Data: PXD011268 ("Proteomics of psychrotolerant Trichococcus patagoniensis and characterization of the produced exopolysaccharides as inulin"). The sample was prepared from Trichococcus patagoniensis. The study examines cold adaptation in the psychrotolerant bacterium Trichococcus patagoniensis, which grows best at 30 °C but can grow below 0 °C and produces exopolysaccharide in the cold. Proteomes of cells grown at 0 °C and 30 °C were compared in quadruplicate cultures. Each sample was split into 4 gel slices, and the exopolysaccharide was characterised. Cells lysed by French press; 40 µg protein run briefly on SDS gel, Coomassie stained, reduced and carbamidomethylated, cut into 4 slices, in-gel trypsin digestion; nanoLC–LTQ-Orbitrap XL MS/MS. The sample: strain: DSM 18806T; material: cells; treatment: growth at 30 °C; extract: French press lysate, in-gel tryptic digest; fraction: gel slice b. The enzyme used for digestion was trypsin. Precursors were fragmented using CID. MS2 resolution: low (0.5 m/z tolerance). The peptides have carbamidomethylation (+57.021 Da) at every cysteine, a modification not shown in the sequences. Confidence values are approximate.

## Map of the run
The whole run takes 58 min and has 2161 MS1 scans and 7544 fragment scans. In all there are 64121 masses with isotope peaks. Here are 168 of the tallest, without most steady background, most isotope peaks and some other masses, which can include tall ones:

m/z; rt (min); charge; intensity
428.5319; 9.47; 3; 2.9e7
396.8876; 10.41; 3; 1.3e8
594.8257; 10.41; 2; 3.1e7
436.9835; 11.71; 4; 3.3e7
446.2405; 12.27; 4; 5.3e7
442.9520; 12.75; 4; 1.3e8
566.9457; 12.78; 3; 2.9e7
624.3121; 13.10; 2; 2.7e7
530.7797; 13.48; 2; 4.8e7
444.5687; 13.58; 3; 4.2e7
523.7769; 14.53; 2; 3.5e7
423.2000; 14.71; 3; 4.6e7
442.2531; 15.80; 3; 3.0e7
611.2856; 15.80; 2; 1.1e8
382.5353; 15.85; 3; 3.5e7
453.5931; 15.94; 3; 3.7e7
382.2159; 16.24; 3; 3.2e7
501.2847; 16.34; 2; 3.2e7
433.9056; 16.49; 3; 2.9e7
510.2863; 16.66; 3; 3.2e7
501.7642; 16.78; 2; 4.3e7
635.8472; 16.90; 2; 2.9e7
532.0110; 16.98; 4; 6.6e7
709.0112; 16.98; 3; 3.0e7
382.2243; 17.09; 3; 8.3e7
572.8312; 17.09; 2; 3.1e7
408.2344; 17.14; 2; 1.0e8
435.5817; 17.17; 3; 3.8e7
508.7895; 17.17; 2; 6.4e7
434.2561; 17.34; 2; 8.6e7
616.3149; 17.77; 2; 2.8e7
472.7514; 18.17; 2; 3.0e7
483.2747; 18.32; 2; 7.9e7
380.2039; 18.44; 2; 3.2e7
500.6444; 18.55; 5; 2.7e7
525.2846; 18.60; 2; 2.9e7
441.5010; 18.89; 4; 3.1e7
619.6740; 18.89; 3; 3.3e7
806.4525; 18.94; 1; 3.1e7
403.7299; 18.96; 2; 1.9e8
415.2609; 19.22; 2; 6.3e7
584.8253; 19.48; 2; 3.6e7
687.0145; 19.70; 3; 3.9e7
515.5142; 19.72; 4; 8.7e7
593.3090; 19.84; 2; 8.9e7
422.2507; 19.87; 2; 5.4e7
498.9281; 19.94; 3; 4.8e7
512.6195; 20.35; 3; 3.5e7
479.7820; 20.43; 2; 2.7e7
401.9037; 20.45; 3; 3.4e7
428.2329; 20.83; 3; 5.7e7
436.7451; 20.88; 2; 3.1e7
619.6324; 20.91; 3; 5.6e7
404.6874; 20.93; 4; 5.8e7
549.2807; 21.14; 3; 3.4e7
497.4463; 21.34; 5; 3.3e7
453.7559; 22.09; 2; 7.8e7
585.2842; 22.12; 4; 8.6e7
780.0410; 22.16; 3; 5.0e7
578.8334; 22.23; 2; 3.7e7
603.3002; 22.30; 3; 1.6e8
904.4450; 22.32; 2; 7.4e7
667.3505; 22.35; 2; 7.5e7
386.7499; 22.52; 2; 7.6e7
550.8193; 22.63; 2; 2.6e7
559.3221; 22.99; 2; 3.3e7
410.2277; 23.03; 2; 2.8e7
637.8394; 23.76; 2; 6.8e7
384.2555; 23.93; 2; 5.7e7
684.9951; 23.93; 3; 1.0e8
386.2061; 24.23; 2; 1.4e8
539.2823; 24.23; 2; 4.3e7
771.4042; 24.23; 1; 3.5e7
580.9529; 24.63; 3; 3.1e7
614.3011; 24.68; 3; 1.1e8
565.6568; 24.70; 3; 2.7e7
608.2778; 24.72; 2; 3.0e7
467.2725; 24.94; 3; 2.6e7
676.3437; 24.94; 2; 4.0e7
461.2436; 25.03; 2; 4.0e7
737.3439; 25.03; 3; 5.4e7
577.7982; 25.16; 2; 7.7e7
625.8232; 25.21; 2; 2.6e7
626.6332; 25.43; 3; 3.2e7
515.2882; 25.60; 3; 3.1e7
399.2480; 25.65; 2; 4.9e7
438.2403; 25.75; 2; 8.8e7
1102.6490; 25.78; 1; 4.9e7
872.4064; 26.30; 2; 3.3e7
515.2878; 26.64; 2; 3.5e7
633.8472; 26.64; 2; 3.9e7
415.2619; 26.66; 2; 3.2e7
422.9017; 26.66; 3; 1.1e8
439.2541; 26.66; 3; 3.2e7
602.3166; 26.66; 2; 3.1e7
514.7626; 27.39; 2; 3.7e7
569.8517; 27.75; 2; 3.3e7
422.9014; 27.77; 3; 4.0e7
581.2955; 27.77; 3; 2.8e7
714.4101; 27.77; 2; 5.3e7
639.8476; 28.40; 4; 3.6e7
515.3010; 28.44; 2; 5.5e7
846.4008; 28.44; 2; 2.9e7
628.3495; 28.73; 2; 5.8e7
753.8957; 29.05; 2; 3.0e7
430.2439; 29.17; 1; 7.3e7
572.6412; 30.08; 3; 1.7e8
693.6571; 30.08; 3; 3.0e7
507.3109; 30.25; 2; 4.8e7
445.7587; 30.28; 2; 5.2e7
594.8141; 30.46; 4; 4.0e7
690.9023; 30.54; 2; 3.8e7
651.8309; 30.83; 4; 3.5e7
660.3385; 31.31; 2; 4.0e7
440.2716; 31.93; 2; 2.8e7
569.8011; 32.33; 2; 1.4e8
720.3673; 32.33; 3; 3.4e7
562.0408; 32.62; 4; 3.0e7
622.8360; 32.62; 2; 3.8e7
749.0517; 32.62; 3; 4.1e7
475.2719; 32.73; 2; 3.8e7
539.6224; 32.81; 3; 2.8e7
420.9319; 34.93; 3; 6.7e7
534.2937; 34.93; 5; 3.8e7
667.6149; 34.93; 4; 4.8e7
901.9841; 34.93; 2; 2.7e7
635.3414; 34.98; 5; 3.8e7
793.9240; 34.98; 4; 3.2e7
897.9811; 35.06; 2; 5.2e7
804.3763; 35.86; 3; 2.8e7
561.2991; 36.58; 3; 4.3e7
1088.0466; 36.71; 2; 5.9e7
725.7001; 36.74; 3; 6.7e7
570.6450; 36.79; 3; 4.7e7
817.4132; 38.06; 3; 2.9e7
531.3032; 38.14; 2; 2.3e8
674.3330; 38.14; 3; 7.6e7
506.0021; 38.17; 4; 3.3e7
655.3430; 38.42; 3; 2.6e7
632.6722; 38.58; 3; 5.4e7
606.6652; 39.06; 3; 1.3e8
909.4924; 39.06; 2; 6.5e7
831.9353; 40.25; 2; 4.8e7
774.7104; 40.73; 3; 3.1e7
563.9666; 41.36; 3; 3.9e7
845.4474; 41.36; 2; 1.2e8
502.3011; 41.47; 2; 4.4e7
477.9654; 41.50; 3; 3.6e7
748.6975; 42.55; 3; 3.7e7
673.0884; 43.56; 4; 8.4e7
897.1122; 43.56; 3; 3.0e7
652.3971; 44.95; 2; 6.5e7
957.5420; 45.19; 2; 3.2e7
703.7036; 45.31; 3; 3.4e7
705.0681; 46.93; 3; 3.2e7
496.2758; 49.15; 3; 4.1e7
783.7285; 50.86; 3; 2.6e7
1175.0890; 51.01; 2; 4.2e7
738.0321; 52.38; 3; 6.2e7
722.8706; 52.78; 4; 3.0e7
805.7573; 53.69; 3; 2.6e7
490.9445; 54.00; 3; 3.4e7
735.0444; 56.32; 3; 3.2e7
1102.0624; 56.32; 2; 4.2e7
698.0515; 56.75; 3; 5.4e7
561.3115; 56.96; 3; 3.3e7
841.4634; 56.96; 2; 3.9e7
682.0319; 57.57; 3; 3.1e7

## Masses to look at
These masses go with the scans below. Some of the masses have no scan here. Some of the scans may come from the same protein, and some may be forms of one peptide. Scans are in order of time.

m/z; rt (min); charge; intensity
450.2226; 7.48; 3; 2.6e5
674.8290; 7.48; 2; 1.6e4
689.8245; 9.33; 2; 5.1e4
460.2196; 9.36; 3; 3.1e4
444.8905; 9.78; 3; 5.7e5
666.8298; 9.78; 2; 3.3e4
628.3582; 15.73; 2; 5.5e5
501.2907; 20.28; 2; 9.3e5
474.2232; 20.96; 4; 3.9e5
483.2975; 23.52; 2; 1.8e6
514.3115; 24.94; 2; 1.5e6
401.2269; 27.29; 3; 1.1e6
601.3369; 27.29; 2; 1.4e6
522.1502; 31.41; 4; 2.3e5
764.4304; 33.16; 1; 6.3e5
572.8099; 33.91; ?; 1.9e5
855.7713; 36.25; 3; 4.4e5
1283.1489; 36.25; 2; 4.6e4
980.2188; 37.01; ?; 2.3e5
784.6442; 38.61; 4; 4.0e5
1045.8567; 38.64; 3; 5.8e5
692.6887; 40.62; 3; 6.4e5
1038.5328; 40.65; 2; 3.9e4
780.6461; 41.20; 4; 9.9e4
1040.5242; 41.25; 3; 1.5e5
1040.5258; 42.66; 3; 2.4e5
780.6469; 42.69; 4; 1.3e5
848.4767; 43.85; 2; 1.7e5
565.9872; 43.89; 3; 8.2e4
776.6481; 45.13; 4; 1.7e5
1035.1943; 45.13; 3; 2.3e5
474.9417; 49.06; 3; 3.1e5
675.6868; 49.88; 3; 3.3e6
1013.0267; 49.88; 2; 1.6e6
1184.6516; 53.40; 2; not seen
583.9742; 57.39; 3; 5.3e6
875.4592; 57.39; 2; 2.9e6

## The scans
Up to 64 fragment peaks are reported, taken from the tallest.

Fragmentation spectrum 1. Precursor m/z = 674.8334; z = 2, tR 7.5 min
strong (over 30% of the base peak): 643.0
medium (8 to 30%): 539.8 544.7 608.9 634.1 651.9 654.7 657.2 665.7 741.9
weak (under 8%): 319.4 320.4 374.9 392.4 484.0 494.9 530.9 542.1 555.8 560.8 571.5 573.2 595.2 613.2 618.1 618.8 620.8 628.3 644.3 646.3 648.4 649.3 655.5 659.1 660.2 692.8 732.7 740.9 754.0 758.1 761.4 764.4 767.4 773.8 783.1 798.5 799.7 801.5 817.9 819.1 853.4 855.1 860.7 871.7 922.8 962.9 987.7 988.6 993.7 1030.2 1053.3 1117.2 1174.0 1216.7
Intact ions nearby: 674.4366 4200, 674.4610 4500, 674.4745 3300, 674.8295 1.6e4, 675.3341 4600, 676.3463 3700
Likeliest peptide: LM(ox)TGEEKPQSGR (high)
From: Energy-coupling factor transport system ATP-binding protein (C8U37_1058, A0A2T5IMR6)
Peak annotations: y(3) +SGR = 319.4 | y(7) = 801.5 | y(9) +GE = 987.7 | y(10) 2+ or y(5) = 544.7 | precursor-H2O 2+ = 665.7

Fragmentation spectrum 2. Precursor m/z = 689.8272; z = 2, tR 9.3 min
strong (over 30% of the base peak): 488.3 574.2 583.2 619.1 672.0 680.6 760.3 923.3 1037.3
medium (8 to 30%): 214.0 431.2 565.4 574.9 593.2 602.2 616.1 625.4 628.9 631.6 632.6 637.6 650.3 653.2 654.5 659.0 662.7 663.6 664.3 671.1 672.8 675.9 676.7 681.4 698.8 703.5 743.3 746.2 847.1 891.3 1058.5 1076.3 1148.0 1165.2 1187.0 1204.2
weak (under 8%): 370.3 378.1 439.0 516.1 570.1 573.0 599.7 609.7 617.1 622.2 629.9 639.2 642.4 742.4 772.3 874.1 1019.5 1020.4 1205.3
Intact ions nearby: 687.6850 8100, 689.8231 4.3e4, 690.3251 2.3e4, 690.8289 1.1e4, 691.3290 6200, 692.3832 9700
Likeliest peptide: NVQNYGSQGQQR (high)
From: DNA replication and repair protein RecF (recF, A0A2T5IIJ0)
Peak annotations: y(3) +QQR = 431.2 | y(4) +G = 488.3 | y(5) +Q = 616.1 | y(7) +GS = 760.3 | y(8) +Y = 923.3 | y(9) +N = 1037.3 | y(10) 2+ +Q = 583.2 | y(11) 2+ +V = 632.6 | b(2) +NV = 214.0 | b(5) +QNY = 619.1 | b(8) +GSQ = 891.3 | b(10) +GQ = 1076.3 | y(9)-H2O = 1019.5 | y(10)-H2O 2+ = 574.2 | b(4)-NH3 = 439.0 | b(5)-NH3 = 602.2 | b(7)-NH3 = 746.2 | precursor-H2O 2+ = 680.6 | y(9)-H2O iso1 = 1020.4

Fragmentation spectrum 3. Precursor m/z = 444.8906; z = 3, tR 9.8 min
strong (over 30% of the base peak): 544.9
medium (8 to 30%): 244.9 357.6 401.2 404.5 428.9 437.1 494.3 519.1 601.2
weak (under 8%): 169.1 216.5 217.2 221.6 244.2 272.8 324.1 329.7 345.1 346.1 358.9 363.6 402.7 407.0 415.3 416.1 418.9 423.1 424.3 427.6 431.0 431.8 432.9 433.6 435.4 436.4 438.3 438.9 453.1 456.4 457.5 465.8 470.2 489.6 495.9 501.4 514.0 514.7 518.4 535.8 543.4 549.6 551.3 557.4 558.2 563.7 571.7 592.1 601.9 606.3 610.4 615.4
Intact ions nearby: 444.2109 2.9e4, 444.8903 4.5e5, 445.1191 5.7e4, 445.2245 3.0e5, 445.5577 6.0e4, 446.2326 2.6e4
Likeliest peptide: LMTGEEKPQSGR (high)
From: Energy-coupling factor transport system ATP-binding protein (C8U37_1058, A0A2T5IMR6)
Peak annotations: y(7) 2+ = 401.2 | y(8) 2+ +E = 465.8 | y(9) 2+ +G = 494.3 | y(10) 2+ +T = 544.9 | y(11) 2+ +M = 610.4 | b(3) +LMT = 346.1 | y(11)-H2O 2+ = 601.2 | a(2) = 217.2

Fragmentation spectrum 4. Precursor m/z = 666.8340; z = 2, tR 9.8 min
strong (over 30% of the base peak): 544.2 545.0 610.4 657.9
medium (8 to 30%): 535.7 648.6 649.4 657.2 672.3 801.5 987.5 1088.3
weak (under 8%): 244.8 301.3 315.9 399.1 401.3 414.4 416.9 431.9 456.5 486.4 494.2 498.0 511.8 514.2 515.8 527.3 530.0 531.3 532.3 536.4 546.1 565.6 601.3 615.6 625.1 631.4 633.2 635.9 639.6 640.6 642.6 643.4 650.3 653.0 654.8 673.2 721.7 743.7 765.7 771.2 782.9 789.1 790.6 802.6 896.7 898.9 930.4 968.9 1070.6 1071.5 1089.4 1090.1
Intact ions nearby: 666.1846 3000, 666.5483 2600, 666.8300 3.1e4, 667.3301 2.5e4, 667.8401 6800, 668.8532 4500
Likeliest peptide: LMTGEEKPQSGR (high)
From: Energy-coupling factor transport system ATP-binding protein (C8U37_1058, A0A2T5IMR6)
Peak annotations: y(5) = 544.2 | y(6) +K = 672.3 | y(7) +E = 801.5 | y(8) +E = 930.4 | y(9) +G = 987.5 | y(10) +T = 1088.3 | y(10) 2+ = 545.0 | y(11) 2+ +M = 610.4 | b(5) = 532.3 | y(10)-H2O 2+ = 535.7 | b(5)-H2O = 514.2 | precursor-H2O 2+ = 657.9 | y(6) iso1 = 673.2 | y(7) iso1 = 802.6 | y(10) iso1 = 1089.4

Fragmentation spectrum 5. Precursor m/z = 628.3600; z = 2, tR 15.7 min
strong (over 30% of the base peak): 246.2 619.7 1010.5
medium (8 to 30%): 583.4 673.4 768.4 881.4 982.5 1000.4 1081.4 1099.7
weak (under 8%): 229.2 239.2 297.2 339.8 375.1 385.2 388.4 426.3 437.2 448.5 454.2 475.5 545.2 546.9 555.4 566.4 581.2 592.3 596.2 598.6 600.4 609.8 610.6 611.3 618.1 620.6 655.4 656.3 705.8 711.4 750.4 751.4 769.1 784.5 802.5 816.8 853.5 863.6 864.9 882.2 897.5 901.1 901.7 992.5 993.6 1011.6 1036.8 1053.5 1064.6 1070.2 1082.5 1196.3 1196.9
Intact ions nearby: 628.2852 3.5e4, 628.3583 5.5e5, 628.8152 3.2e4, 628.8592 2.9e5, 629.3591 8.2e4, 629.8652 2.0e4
Likeliest peptide: RVVVEQGIEAR (high)
From: D-alanine--D-alanine ligase (ddl, A0A2T5IF54)
Peak annotations: y(2) +AR = 246.2 | y(5) +GIE = 545.2 | y(6) +Q = 673.4 | y(9) +VVE = 1000.4 | y(10) +V = 1099.7 | b(4) = 454.2 | b(5) +E = 583.4 | b(6) +Q = 711.4 | b(7) +G = 768.4 | b(8) +I = 881.4 | b(9) +E = 1010.5 | b(10) +A = 1081.4 | y(6)-H2O = 655.4 | y(7)-H2O = 784.5 | b(7)-NH3 = 751.4 | b(9)-H2O = 992.5 | b(9)-NH3 = 993.6 | a(5) = 555.4 | a(8) = 853.5 | y(9)-H2O or a(9) = 982.5 | precursor-H2O 2+ = 619.7 | b(9) iso1 = 1011.6

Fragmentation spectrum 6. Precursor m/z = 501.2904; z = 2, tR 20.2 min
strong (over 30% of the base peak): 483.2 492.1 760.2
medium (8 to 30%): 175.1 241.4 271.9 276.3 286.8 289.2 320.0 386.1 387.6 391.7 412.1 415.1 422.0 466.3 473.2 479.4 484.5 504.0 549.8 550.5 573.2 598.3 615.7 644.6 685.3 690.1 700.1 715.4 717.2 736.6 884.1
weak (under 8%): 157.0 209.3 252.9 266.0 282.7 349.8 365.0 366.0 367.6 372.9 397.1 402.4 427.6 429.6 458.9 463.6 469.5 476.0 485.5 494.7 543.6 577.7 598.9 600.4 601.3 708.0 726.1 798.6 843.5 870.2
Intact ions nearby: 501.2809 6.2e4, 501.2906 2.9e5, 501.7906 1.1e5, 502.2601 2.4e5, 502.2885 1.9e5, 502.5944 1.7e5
Likeliest peptide: SAGANVILTR (fairly high)
From: N-acetylmuramoyl-L-alanine amidase (C8U37_10944, A0A2T5IKC5)
Peak annotations: y(1) +R = 175.1 | y(2) +T = 276.3 | y(5) +VIL = 601.3 | y(6) +N = 715.4 | y(8) +GA = 843.5 | b(6)-NH3 = 483.2 | precursor-H2O 2+ = 492.1

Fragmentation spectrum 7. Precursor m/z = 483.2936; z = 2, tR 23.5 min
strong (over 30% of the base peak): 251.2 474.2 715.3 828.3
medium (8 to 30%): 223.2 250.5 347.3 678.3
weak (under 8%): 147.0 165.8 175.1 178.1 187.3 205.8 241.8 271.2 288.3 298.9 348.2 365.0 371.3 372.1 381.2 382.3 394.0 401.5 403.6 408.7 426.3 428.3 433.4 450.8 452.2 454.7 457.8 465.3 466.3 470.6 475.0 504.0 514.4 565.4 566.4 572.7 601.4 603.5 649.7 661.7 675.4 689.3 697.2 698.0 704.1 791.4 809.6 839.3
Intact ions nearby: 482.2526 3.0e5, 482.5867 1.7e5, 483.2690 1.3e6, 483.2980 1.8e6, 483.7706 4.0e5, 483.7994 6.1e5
Likeliest peptide: HLNSLIIR (fairly high)
From: Methylenetetrahydrofolate--tRNA-(uracil-5-)-methyltransferase TrmFO (trmFO, A0A2T5IKV3)
Peak annotations: y(1) +R = 175.1 | y(2) +I = 288.3 | y(4) +LI = 514.4 | y(5) +S = 601.4 | y(6) +N = 715.3 | y(7) +L = 828.3 | b(2) +HL = 251.2 | b(3) +N = 365.0 | b(4) +S = 452.2 | b(6) +LI = 678.3 | b(7) +I = 791.4 | b(3)-H2O = 347.3 | a(2) = 223.2 | precursor-H2O 2+ = 474.2

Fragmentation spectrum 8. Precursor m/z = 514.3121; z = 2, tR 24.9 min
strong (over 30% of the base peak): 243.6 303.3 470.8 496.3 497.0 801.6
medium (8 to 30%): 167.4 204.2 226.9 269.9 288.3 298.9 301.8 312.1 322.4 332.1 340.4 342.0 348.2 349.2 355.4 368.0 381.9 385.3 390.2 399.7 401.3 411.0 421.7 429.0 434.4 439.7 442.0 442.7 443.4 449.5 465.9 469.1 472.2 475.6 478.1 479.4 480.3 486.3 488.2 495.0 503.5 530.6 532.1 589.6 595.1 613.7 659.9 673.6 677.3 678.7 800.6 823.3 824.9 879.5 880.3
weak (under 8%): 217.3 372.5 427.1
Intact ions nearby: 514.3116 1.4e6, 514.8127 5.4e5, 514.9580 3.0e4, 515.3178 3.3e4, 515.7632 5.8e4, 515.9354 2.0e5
Likeliest peptide: ILVLGPSGSGK (fairly high)
From: Energy-coupling factor transport system ATP-binding protein (C8U37_1058, A0A2T5IMR6)
Peak annotations: y(2) +GK = 204.2 | y(4) +GS = 348.2 | y(9) = 801.6 | b(5) = 496.3

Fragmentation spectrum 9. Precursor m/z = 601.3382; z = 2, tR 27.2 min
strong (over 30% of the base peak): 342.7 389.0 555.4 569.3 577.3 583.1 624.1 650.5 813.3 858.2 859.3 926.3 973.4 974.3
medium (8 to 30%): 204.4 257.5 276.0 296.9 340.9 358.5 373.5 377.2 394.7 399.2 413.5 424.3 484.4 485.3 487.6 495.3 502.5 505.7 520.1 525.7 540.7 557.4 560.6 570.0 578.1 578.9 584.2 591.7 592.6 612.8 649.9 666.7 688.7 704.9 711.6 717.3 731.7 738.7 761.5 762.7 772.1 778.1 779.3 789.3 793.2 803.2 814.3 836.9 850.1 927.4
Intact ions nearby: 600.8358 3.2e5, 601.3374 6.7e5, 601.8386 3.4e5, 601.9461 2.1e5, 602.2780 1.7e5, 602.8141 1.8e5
Likeliest peptide: M(ox)KIYLIYGGK (high)
From: D-alanine--D-alanine ligase (ddl, A0A2T5IF54)
Peak annotations: y(6) = 650.5 | y(7) +Y = 813.3 | y(8) +I = 926.3 | b(2) +M(ox)K = 276.0 | b(3) +I = 389.0 | y(7) iso1 = 814.3 | y(8) iso1 = 927.4

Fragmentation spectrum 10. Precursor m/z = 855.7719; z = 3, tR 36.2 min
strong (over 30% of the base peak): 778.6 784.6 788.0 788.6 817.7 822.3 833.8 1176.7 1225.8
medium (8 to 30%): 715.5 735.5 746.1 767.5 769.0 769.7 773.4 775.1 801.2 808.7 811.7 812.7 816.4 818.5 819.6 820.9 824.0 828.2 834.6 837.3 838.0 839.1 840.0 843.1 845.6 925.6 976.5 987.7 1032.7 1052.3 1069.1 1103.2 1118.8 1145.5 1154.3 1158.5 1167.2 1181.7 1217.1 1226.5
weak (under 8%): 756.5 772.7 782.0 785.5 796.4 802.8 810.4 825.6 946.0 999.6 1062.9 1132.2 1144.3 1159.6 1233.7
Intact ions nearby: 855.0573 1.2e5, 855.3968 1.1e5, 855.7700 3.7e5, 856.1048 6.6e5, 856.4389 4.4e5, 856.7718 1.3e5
Likeliest peptide: AADATALPAGGALAVDRDNFSAYVTK (fairly high)
From: Methylenetetrahydrofolate--tRNA-(uracil-5-)-methyltransferase TrmFO (trmFO, A0A2T5IKV3)
Peak annotations: y(19) 2+ = 976.5

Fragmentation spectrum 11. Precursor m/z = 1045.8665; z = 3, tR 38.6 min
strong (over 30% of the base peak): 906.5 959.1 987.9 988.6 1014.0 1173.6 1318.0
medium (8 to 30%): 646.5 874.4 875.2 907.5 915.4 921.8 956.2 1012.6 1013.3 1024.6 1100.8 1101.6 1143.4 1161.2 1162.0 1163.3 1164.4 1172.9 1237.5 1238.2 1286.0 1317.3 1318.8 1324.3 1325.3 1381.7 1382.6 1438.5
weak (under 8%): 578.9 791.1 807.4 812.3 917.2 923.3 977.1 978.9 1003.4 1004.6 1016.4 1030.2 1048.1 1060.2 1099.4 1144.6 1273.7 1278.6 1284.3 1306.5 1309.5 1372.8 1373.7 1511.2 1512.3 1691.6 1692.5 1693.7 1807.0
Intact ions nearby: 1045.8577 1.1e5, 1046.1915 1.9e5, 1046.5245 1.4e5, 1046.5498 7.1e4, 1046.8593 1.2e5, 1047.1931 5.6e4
Likeliest peptide: IFIQCEGSLIYPM(ox)YIKPANM(ox)GSSVGISK (fairly high)
From: D-alanine--D-alanine ligase (ddl, A0A2T5IF54)
Peak annotations: y(12) = 1163.3 | y(13) 2+ +K = 646.5 | y(17) 2+ = 906.5 | y(18) 2+ +Y = 987.9 | y(20) 2+ +LI = 1100.8 | y(22) 2+ +GS = 1173.6 | y(23) 2+ +E = 1237.5 | y(24) 2+ +C = 1318.0 | y(25) 2+ +Q = 1381.7 | y(26) 2+ +I = 1438.5 | y(26) 3+ = 959.1 | b(6) = 791.1 | b(10) = 1161.2 | b(11) +Y = 1324.3 | y(10)-H2O = 977.1 | b(8)-H2O = 917.2 | b(9)-H2O = 1030.2 | b(10)-H2O = 1143.4 | b(11)-H2O = 1306.5 | y(12) iso1 = 1164.4 | b(11) iso1 = 1325.3

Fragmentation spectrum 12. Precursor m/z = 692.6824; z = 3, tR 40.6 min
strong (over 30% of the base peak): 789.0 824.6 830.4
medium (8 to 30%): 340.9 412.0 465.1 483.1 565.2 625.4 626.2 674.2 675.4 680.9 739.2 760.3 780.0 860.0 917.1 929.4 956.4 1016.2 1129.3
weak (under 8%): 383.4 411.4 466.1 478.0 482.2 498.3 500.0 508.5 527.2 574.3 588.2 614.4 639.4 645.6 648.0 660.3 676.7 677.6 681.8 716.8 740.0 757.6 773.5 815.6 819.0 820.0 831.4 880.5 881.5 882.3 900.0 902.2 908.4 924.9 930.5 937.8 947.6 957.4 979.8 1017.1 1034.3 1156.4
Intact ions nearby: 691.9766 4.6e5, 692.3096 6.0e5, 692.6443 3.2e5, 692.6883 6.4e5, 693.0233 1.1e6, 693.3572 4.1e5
Likeliest peptide: QDNAAGSLYNIVGFQTHLK (fairly high)
From: Methylenetetrahydrofolate--tRNA-(uracil-5-)-methyltransferase TrmFO (trmFO, A0A2T5IKV3)
Peak annotations: y(4) = 498.3 | y(6) +FQ = 773.5 | y(7) +G = 830.4 | y(8) +V = 929.4 | y(8) 2+ = 465.1 | y(10) +NI = 1156.4 | y(11) 2+ +Y = 660.3 | y(13) 2+ +SL = 760.3 | y(14) 2+ +G = 789.0 | y(15) 2+ +A = 824.6 | y(16) 2+ +A = 860.0 | y(17) 2+ +N = 917.1 | b(5) = 500.0 | b(10) = 1034.3 | y(14)-H2O 2+ = 780.0 | b(3)-NH3 = 340.9 | b(4)-NH3 = 412.0 | b(5)-NH3 = 483.1 | b(8)-H2O = 739.2 | b(11)-H2O 2+ = 565.2 | b(18)-H2O 2+ = 956.4 | b(8)-H2O iso1 = 740.0 | y(8) iso1 = 930.5

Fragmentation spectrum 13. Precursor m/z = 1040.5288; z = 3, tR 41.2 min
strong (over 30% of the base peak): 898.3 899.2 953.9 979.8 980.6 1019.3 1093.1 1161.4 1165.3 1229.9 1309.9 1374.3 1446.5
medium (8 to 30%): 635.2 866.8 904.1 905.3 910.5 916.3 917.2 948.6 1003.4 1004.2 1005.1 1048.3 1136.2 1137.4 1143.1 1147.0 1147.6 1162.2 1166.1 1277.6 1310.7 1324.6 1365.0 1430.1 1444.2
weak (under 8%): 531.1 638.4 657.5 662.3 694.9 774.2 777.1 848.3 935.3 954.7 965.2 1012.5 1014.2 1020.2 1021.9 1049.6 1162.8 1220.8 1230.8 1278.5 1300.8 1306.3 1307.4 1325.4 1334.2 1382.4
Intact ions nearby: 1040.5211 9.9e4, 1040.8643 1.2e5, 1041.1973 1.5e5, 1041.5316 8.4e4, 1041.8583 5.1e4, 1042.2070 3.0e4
Compared with scan 11, this peptide measures about 16.01 Da lighter. Recurring here: scan 11's b(10) and b(11). Moved by the same mass, divided by the ion's charge: that scan's y(12) to 1147.6, y(13) 2+ to 638.4, y(17) 2+ to 898.3, y(20) 2+ to 1093.1, y(22) 2+ to 1165.3.
Likeliest peptide: IFIQCEGSLIYPM(ox)YIKPANMGSSVGISK (fairly high)
From: D-alanine--D-alanine ligase (ddl, A0A2T5IF54)
Peak annotations: y(12) = 1147.6 | y(13) 2+ +K = 638.4 | y(14) 2+ +I = 694.9 | y(17) 2+ +PM(ox)Y = 898.3 | y(20) 2+ +LIY = 1093.1 | y(22) 2+ +GS = 1165.3 | y(23) 2+ +E = 1229.9 | y(24) 2+ +C = 1309.9 | y(25) 3+ +Q = 916.3 | y(26) 2+ +I = 1430.1 | y(26) 3+ = 953.9 | b(5) = 662.3 | b(7) +EG = 848.3 | b(8) +S = 935.3 | b(9) +L = 1048.3 | b(10) +I = 1161.4 | b(11) +Y = 1324.6 | b(14) 2+ +PM(ox)Y = 866.8 | b(26) 2+ = 1444.2 | y(23)-H2O 2+ = 1220.8 | y(18) 2+ or y(10) = 979.8 | b(10) iso1 = 1162.2

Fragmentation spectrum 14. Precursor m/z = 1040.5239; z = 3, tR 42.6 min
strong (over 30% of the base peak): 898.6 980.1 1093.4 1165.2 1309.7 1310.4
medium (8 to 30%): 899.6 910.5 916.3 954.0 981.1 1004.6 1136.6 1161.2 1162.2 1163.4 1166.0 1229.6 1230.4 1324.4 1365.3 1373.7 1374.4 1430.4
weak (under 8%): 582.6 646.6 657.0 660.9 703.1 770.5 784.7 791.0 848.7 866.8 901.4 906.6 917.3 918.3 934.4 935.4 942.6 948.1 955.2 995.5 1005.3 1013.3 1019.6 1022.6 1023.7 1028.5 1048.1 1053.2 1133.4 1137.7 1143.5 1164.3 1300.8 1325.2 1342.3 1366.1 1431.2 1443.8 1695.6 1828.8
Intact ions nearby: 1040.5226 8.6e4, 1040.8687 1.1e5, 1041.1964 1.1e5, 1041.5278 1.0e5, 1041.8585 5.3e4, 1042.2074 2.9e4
Same precursor as scan 13. A modification may sit on another residue here, which would move the fragments between the two sites. Recurring here: that scan's y(17) 2+, y(20) 2+, y(22) 2+, y(23) 2+, y(24) 2+, y(25) 3+, y(26) 2+ and y(26) 3+.
Likeliest peptide: IFIQCEGSLIYPMYIKPANM(ox)GSSVGISK (high)
From: D-alanine--D-alanine ligase (ddl, A0A2T5IF54)
Peak annotations: y(12) = 1163.4 | y(17) 2+ = 898.6 | y(18) 2+ +Y = 980.1 | y(20) 2+ +LI = 1093.4 | y(21) 2+ +S = 1136.6 | y(22) 2+ +G = 1165.2 | y(23) 2+ +E = 1229.6 | y(24) 2+ +C = 1309.7 | y(25) 2+ +Q = 1373.7 | y(25) 3+ = 916.3 | y(26) 2+ +I = 1430.4 | y(26) 3+ = 954.0 | b(6) = 791.0 | b(8) +GS = 935.4 | b(10) +LI = 1161.2 | b(11) +Y = 1324.4 | b(15) = 1828.8 | b(10)-H2O = 1143.5 | a(10) = 1133.4 | b(10) iso1 = 1162.2 | y(12) iso1 = 1164.3 | b(11) iso1 = 1325.2

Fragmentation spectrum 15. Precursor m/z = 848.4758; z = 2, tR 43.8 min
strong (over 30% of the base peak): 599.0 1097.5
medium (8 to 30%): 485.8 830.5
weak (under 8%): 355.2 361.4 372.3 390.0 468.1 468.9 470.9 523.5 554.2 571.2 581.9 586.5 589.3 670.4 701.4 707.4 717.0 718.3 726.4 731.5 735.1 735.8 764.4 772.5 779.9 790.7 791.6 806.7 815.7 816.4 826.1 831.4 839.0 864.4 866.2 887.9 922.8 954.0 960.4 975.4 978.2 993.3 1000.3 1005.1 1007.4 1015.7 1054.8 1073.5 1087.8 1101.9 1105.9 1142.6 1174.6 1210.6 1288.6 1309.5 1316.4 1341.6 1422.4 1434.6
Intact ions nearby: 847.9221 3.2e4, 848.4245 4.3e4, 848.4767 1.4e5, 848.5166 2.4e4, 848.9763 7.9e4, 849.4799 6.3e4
Likeliest peptide: ILQMIPGLENAEIVR (high)
From: Methylenetetrahydrofolate--tRNA-(uracil-5-)-methyltransferase TrmFO (trmFO, A0A2T5IKV3)
Peak annotations: y(6) = 701.4 | y(7) +E = 830.5 | y(10) +PGL = 1097.5 | y(11) +I = 1210.6 | y(12) +M = 1341.6 | b(3) +ILQ = 355.2 | b(12) = 1309.5 | b(4)-H2O = 468.1 | a(5) = 571.2 | y(7) iso1 = 831.4

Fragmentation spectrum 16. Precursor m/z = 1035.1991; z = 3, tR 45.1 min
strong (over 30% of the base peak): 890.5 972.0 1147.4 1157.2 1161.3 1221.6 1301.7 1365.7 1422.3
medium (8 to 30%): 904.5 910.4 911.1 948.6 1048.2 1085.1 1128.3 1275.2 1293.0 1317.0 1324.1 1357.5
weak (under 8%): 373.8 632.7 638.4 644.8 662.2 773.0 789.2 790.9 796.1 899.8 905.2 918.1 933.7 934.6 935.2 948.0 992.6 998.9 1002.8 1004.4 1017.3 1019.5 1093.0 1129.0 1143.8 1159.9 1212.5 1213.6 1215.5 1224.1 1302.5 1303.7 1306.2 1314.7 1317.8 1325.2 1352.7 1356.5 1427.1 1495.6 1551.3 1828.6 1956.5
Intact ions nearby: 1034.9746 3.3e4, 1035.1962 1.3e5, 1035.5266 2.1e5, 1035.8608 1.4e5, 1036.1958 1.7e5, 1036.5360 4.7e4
Compared with scan 14, the neutral mass is about 15.97 Da lighter. Shared peaks include that scan's b(6), b(8), b(10) and b(15). Shifted by that mass, divided by the ion's charge: scan 14's y(12) to 1147.4, y(17) 2+ to 890.5, y(18) 2+ to 972.0, y(20) 2+ to 1085.1, y(21) 2+ to 1128.3.
Likeliest peptide: IFIQCEGSLIYPMYIKPANMGSSVGISK (high)
From: D-alanine--D-alanine ligase (ddl, A0A2T5IF54)
Peak annotations: y(12) = 1147.4 | y(13) +K = 1275.2 | y(13) 2+ = 638.4 | y(17) 2+ = 890.5 | y(18) 2+ +Y = 972.0 | y(20) 2+ +LI = 1085.1 | y(21) 2+ +S = 1128.3 | y(22) 2+ +G = 1157.2 | y(23) 2+ +E = 1221.6 | y(24) 2+ +C = 1301.7 | y(25) 2+ +Q = 1365.7 | y(25) 3+ = 910.4 | y(26) 2+ +I = 1422.3 | y(26) 3+ = 948.6 | y(27) 2+ +F = 1495.6 | b(3) +IFI = 373.8 | b(5) +QC = 662.2 | b(6) +E = 790.9 | b(8) +GS = 935.2 | b(9) +L = 1048.2 | b(10) +I = 1161.3 | b(15) = 1828.6 | b(16) +K = 1956.5 | y(23)-H2O 2+ = 1212.5 | y(25)-H2O 2+ = 1356.5 | y(25)-H2O 3+ = 904.5 | b(8)-NH3 = 918.1

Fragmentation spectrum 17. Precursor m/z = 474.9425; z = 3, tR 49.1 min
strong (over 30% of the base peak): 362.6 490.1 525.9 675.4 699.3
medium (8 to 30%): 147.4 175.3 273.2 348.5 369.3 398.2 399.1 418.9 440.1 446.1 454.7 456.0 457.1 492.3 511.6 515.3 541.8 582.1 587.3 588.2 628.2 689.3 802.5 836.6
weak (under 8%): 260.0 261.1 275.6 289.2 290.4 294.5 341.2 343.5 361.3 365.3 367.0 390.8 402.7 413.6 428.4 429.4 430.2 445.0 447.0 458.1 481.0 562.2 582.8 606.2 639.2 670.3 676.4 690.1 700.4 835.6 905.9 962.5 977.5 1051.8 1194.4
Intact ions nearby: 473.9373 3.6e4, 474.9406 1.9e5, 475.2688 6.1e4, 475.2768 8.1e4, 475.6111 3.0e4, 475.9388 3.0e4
Likeliest peptide: unknown

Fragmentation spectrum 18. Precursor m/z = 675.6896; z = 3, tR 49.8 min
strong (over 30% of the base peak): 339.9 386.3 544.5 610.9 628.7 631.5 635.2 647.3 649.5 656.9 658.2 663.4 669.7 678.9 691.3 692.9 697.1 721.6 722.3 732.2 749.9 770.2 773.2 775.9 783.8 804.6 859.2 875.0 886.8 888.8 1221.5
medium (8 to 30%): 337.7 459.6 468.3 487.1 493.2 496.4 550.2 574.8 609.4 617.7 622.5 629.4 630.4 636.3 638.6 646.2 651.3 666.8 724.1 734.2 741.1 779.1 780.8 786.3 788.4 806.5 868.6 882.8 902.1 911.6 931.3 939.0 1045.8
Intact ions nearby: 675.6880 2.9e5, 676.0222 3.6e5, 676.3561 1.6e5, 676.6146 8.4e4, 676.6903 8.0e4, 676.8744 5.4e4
Likeliest peptide: LQNYATIAFQALDGSGLSR (low)
From: D-alanine--D-alanine ligase (ddl, A0A2T5IF54), if the peptide is right
Peak annotations: b(17) 2+ = 882.8 | y(10)-H2O 2+ = 493.2 | b(15)-H2O 2+ = 788.4 | y(7) or b(6) = 691.3 | b(7)-H2O or y(8)-H2O = 786.3 | y(8) or b(7) = 804.6 | y(12) or b(11) = 1221.5 | precursor-H2O 3+ = 669.7

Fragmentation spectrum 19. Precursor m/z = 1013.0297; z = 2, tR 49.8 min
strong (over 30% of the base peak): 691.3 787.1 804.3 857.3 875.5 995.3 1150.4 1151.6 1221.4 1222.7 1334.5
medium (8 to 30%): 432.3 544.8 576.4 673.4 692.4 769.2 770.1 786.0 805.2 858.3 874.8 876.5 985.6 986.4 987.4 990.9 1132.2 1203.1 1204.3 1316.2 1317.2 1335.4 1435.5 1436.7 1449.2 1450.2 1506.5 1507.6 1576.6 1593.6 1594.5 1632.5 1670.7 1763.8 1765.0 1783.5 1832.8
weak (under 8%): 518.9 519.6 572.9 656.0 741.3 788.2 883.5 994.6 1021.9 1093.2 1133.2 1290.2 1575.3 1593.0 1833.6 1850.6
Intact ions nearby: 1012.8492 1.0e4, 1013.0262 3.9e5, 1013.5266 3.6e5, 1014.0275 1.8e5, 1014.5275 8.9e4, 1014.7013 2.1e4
Likeliest peptide: LQNYATIAFQALDGSGLSR (high)
From: D-alanine--D-alanine ligase (ddl, A0A2T5IF54)
Peak annotations: y(4) = 432.3 | y(11) = 1150.4 | y(12) +A = 1221.4 | y(13) +I = 1334.5 | y(14) +T = 1435.5 | y(17) +NYA = 1783.5 | b(15) = 1593.6 | b(17) +GL = 1763.8 | b(18) +S = 1850.6 | y(17)-H2O 2+ = 883.5 | b(5)-NH3 = 572.9 | b(8)-H2O = 857.3 | b(15)-NH3 = 1576.6 | b(16)-H2O = 1632.5 | b(18)-H2O = 1832.8 | y(7) or b(6) = 691.3 | b(7)-NH3 or y(8)-NH3 = 787.1 | y(8) or b(7) = 804.3 | y(9) or b(8) = 875.5 | b(10)-H2O or y(11)-H2O = 1132.2 | y(15) or b(14) = 1506.5 | y(11) iso1 = 1151.6 | y(13) iso1 = 1335.4 | b(15) iso1 = 1594.5

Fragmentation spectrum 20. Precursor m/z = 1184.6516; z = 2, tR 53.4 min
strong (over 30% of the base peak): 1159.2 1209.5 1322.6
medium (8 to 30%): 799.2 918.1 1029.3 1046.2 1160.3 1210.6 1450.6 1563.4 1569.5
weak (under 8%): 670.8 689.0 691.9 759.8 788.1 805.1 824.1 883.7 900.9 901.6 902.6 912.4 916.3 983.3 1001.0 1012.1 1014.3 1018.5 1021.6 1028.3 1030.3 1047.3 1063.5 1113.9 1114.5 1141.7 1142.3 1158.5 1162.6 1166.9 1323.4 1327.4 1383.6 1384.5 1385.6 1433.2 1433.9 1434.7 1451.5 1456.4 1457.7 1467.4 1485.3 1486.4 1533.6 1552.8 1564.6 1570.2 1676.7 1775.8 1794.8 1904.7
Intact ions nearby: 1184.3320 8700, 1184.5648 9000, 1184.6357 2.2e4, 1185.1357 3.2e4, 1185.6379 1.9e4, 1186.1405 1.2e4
Likeliest peptide: YGNEEVLLQIPAELPEEIIAK (fairly high)
From: D-alanine--D-alanine ligase (ddl, A0A2T5IF54)
Peak annotations: y(7) = 799.2 | y(8) +L = 912.4 | y(11) +PAE = 1209.5 | y(12) +I = 1322.6 | y(13) +Q = 1450.6 | y(14) +L = 1563.4 | y(15) +L = 1676.7 | b(6) = 691.9 | b(7) +L = 805.1 | b(8) +L = 918.1 | b(9) +Q = 1046.2 | b(10) +I = 1159.2 | b(13) +PAE = 1456.4 | b(14) +L = 1569.5 | b(7)-NH3 = 788.1 | b(9)-H2O = 1028.3 | b(9)-NH3 = 1029.3 | b(10)-NH3 = 1142.3 | b(9)-NH3 iso1 = 1030.3 | b(9) iso1 = 1047.3 | b(10) iso1 = 1160.3 | y(11) iso1 = 1210.6 | y(13) iso1 = 1451.5 | y(14) iso1 = 1564.6

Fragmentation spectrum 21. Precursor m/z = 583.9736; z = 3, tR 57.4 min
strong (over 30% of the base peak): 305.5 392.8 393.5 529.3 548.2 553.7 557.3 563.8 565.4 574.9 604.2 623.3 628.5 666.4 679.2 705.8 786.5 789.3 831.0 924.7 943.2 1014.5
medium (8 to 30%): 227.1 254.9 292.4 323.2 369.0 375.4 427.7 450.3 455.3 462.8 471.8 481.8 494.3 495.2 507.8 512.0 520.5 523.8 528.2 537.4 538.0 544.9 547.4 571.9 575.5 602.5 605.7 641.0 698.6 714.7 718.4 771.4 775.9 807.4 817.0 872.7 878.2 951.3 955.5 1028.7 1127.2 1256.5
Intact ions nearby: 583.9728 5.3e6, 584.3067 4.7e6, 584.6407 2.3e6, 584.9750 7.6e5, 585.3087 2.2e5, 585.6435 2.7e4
Likeliest peptide: ATNLEELTAAIETAFR (high)
From: D-alanine--D-alanine ligase (ddl, A0A2T5IF54)
Peak annotations: y(3) +AFR = 393.5 | y(4) +T = 494.3 | y(5) +E = 623.3 | y(6) 2+ +I = 369.0 | y(7) +A = 807.4 | y(14) 2+ = 789.3 | b(5) = 529.3 | b(7) +EL = 771.4 | b(10) +TAA = 1014.5 | b(10) 2+ = 507.8 | b(12) +IE = 1256.5 | b(13) 2+ +T = 679.2 | b(14) 2+ +A = 714.7 | y(6)-H2O = 718.4 | y(11)-H2O 2+ = 602.5 | b(8)-H2O 2+ = 427.7 | b(14)-H2O 2+ = 705.8

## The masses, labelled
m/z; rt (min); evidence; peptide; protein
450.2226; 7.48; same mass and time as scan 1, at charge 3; LM(ox)TGEEKPQSGR; Energy-coupling factor transport system ATP-binding protein (A0A2T5IMR6)
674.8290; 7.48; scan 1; LM(ox)TGEEKPQSGR; Energy-coupling factor transport system ATP-binding protein (A0A2T5IMR6)
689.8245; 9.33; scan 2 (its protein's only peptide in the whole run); NVQNYGSQGQQR; recF (rests on one peptide)
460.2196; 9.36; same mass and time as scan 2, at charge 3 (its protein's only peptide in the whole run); NVQNYGSQGQQR; recF (rests on one peptide)
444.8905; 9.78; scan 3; LMTGEEKPQSGR; Energy-coupling factor transport system ATP-binding protein (A0A2T5IMR6)
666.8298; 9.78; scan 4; LMTGEEKPQSGR; Energy-coupling factor transport system ATP-binding protein (A0A2T5IMR6)
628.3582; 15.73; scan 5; RVVVEQGIEAR; ddl
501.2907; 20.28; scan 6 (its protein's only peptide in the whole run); SAGANVILTR; N-acetylmuramoyl-L-alanine amidase (A0A2T5IKC5) (rests on one peptide)
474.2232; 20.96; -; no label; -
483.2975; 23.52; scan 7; HLNSLIIR; trmFO
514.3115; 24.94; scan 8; ILVLGPSGSGK; Energy-coupling factor transport system ATP-binding protein (A0A2T5IMR6)
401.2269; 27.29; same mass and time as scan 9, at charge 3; M(ox)KIYLIYGGK; ddl
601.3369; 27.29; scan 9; M(ox)KIYLIYGGK; ddl
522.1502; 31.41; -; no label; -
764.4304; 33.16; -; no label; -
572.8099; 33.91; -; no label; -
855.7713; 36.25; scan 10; AADATALPAGGALAVDRDNFSAYVTK; trmFO
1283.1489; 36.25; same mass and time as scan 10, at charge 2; AADATALPAGGALAVDRDNFSAYVTK; trmFO
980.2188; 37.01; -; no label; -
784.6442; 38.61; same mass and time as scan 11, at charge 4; IFIQCEGSLIYPM(ox)YIKPANM(ox)GSSVGISK; ddl
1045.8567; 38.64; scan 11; IFIQCEGSLIYPM(ox)YIKPANM(ox)GSSVGISK; ddl
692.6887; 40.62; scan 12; QDNAAGSLYNIVGFQTHLK; trmFO
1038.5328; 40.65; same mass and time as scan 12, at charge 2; QDNAAGSLYNIVGFQTHLK; trmFO
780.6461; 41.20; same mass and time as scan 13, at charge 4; IFIQCEGSLIYPM(ox)YIKPANMGSSVGISK; ddl
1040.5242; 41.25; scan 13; IFIQCEGSLIYPM(ox)YIKPANMGSSVGISK; ddl
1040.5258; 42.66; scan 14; IFIQCEGSLIYPMYIKPANM(ox)GSSVGISK; ddl
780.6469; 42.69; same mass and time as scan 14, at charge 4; IFIQCEGSLIYPMYIKPANM(ox)GSSVGISK; ddl
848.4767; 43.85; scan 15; ILQMIPGLENAEIVR; trmFO
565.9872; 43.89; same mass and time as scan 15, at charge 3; ILQMIPGLENAEIVR; trmFO
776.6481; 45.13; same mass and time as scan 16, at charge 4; IFIQCEGSLIYPMYIKPANMGSSVGISK; ddl
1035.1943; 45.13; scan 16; IFIQCEGSLIYPMYIKPANMGSSVGISK; ddl
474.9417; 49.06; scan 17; no label; -
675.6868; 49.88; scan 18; LQNYATIAFQALDGSGLSR (uncertain); ddl, if the peptide is right
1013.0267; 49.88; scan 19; LQNYATIAFQALDGSGLSR; ddl
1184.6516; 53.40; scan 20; YGNEEVLLQIPAELPEEIIAK; ddl
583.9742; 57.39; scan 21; ATNLEELTAAIETAFR; ddl
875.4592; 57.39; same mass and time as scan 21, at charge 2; ATNLEELTAAIETAFR; ddl

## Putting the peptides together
- Scans 1, 3, 4 and 8: 2 peptides of Energy-coupling factor transport system ATP-binding protein (C8U37_1058, A0A2T5IMR6). These scans cover residues 36-46 and 346-357 of its 567 residues.
- Scans 5, 9, 11, 13, 14, 16, 19, 20 and 21: 6 peptides of D-alanine--D-alanine ligase (ddl, A0A2T5IF54). These scans cover residues 1-10, 168-211, 215-225 and 258-297 of its 361 residues. Scan 18 may belong here too.
- Scans 7, 10, 12 and 15: 4 peptides of Methylenetetrahydrofolate--tRNA-(uracil-5-)-methyltransferase TrmFO (trmFO, A0A2T5IKV3). These scans cover residues 75-108, 267-285 and 292-306 of its 436 residues.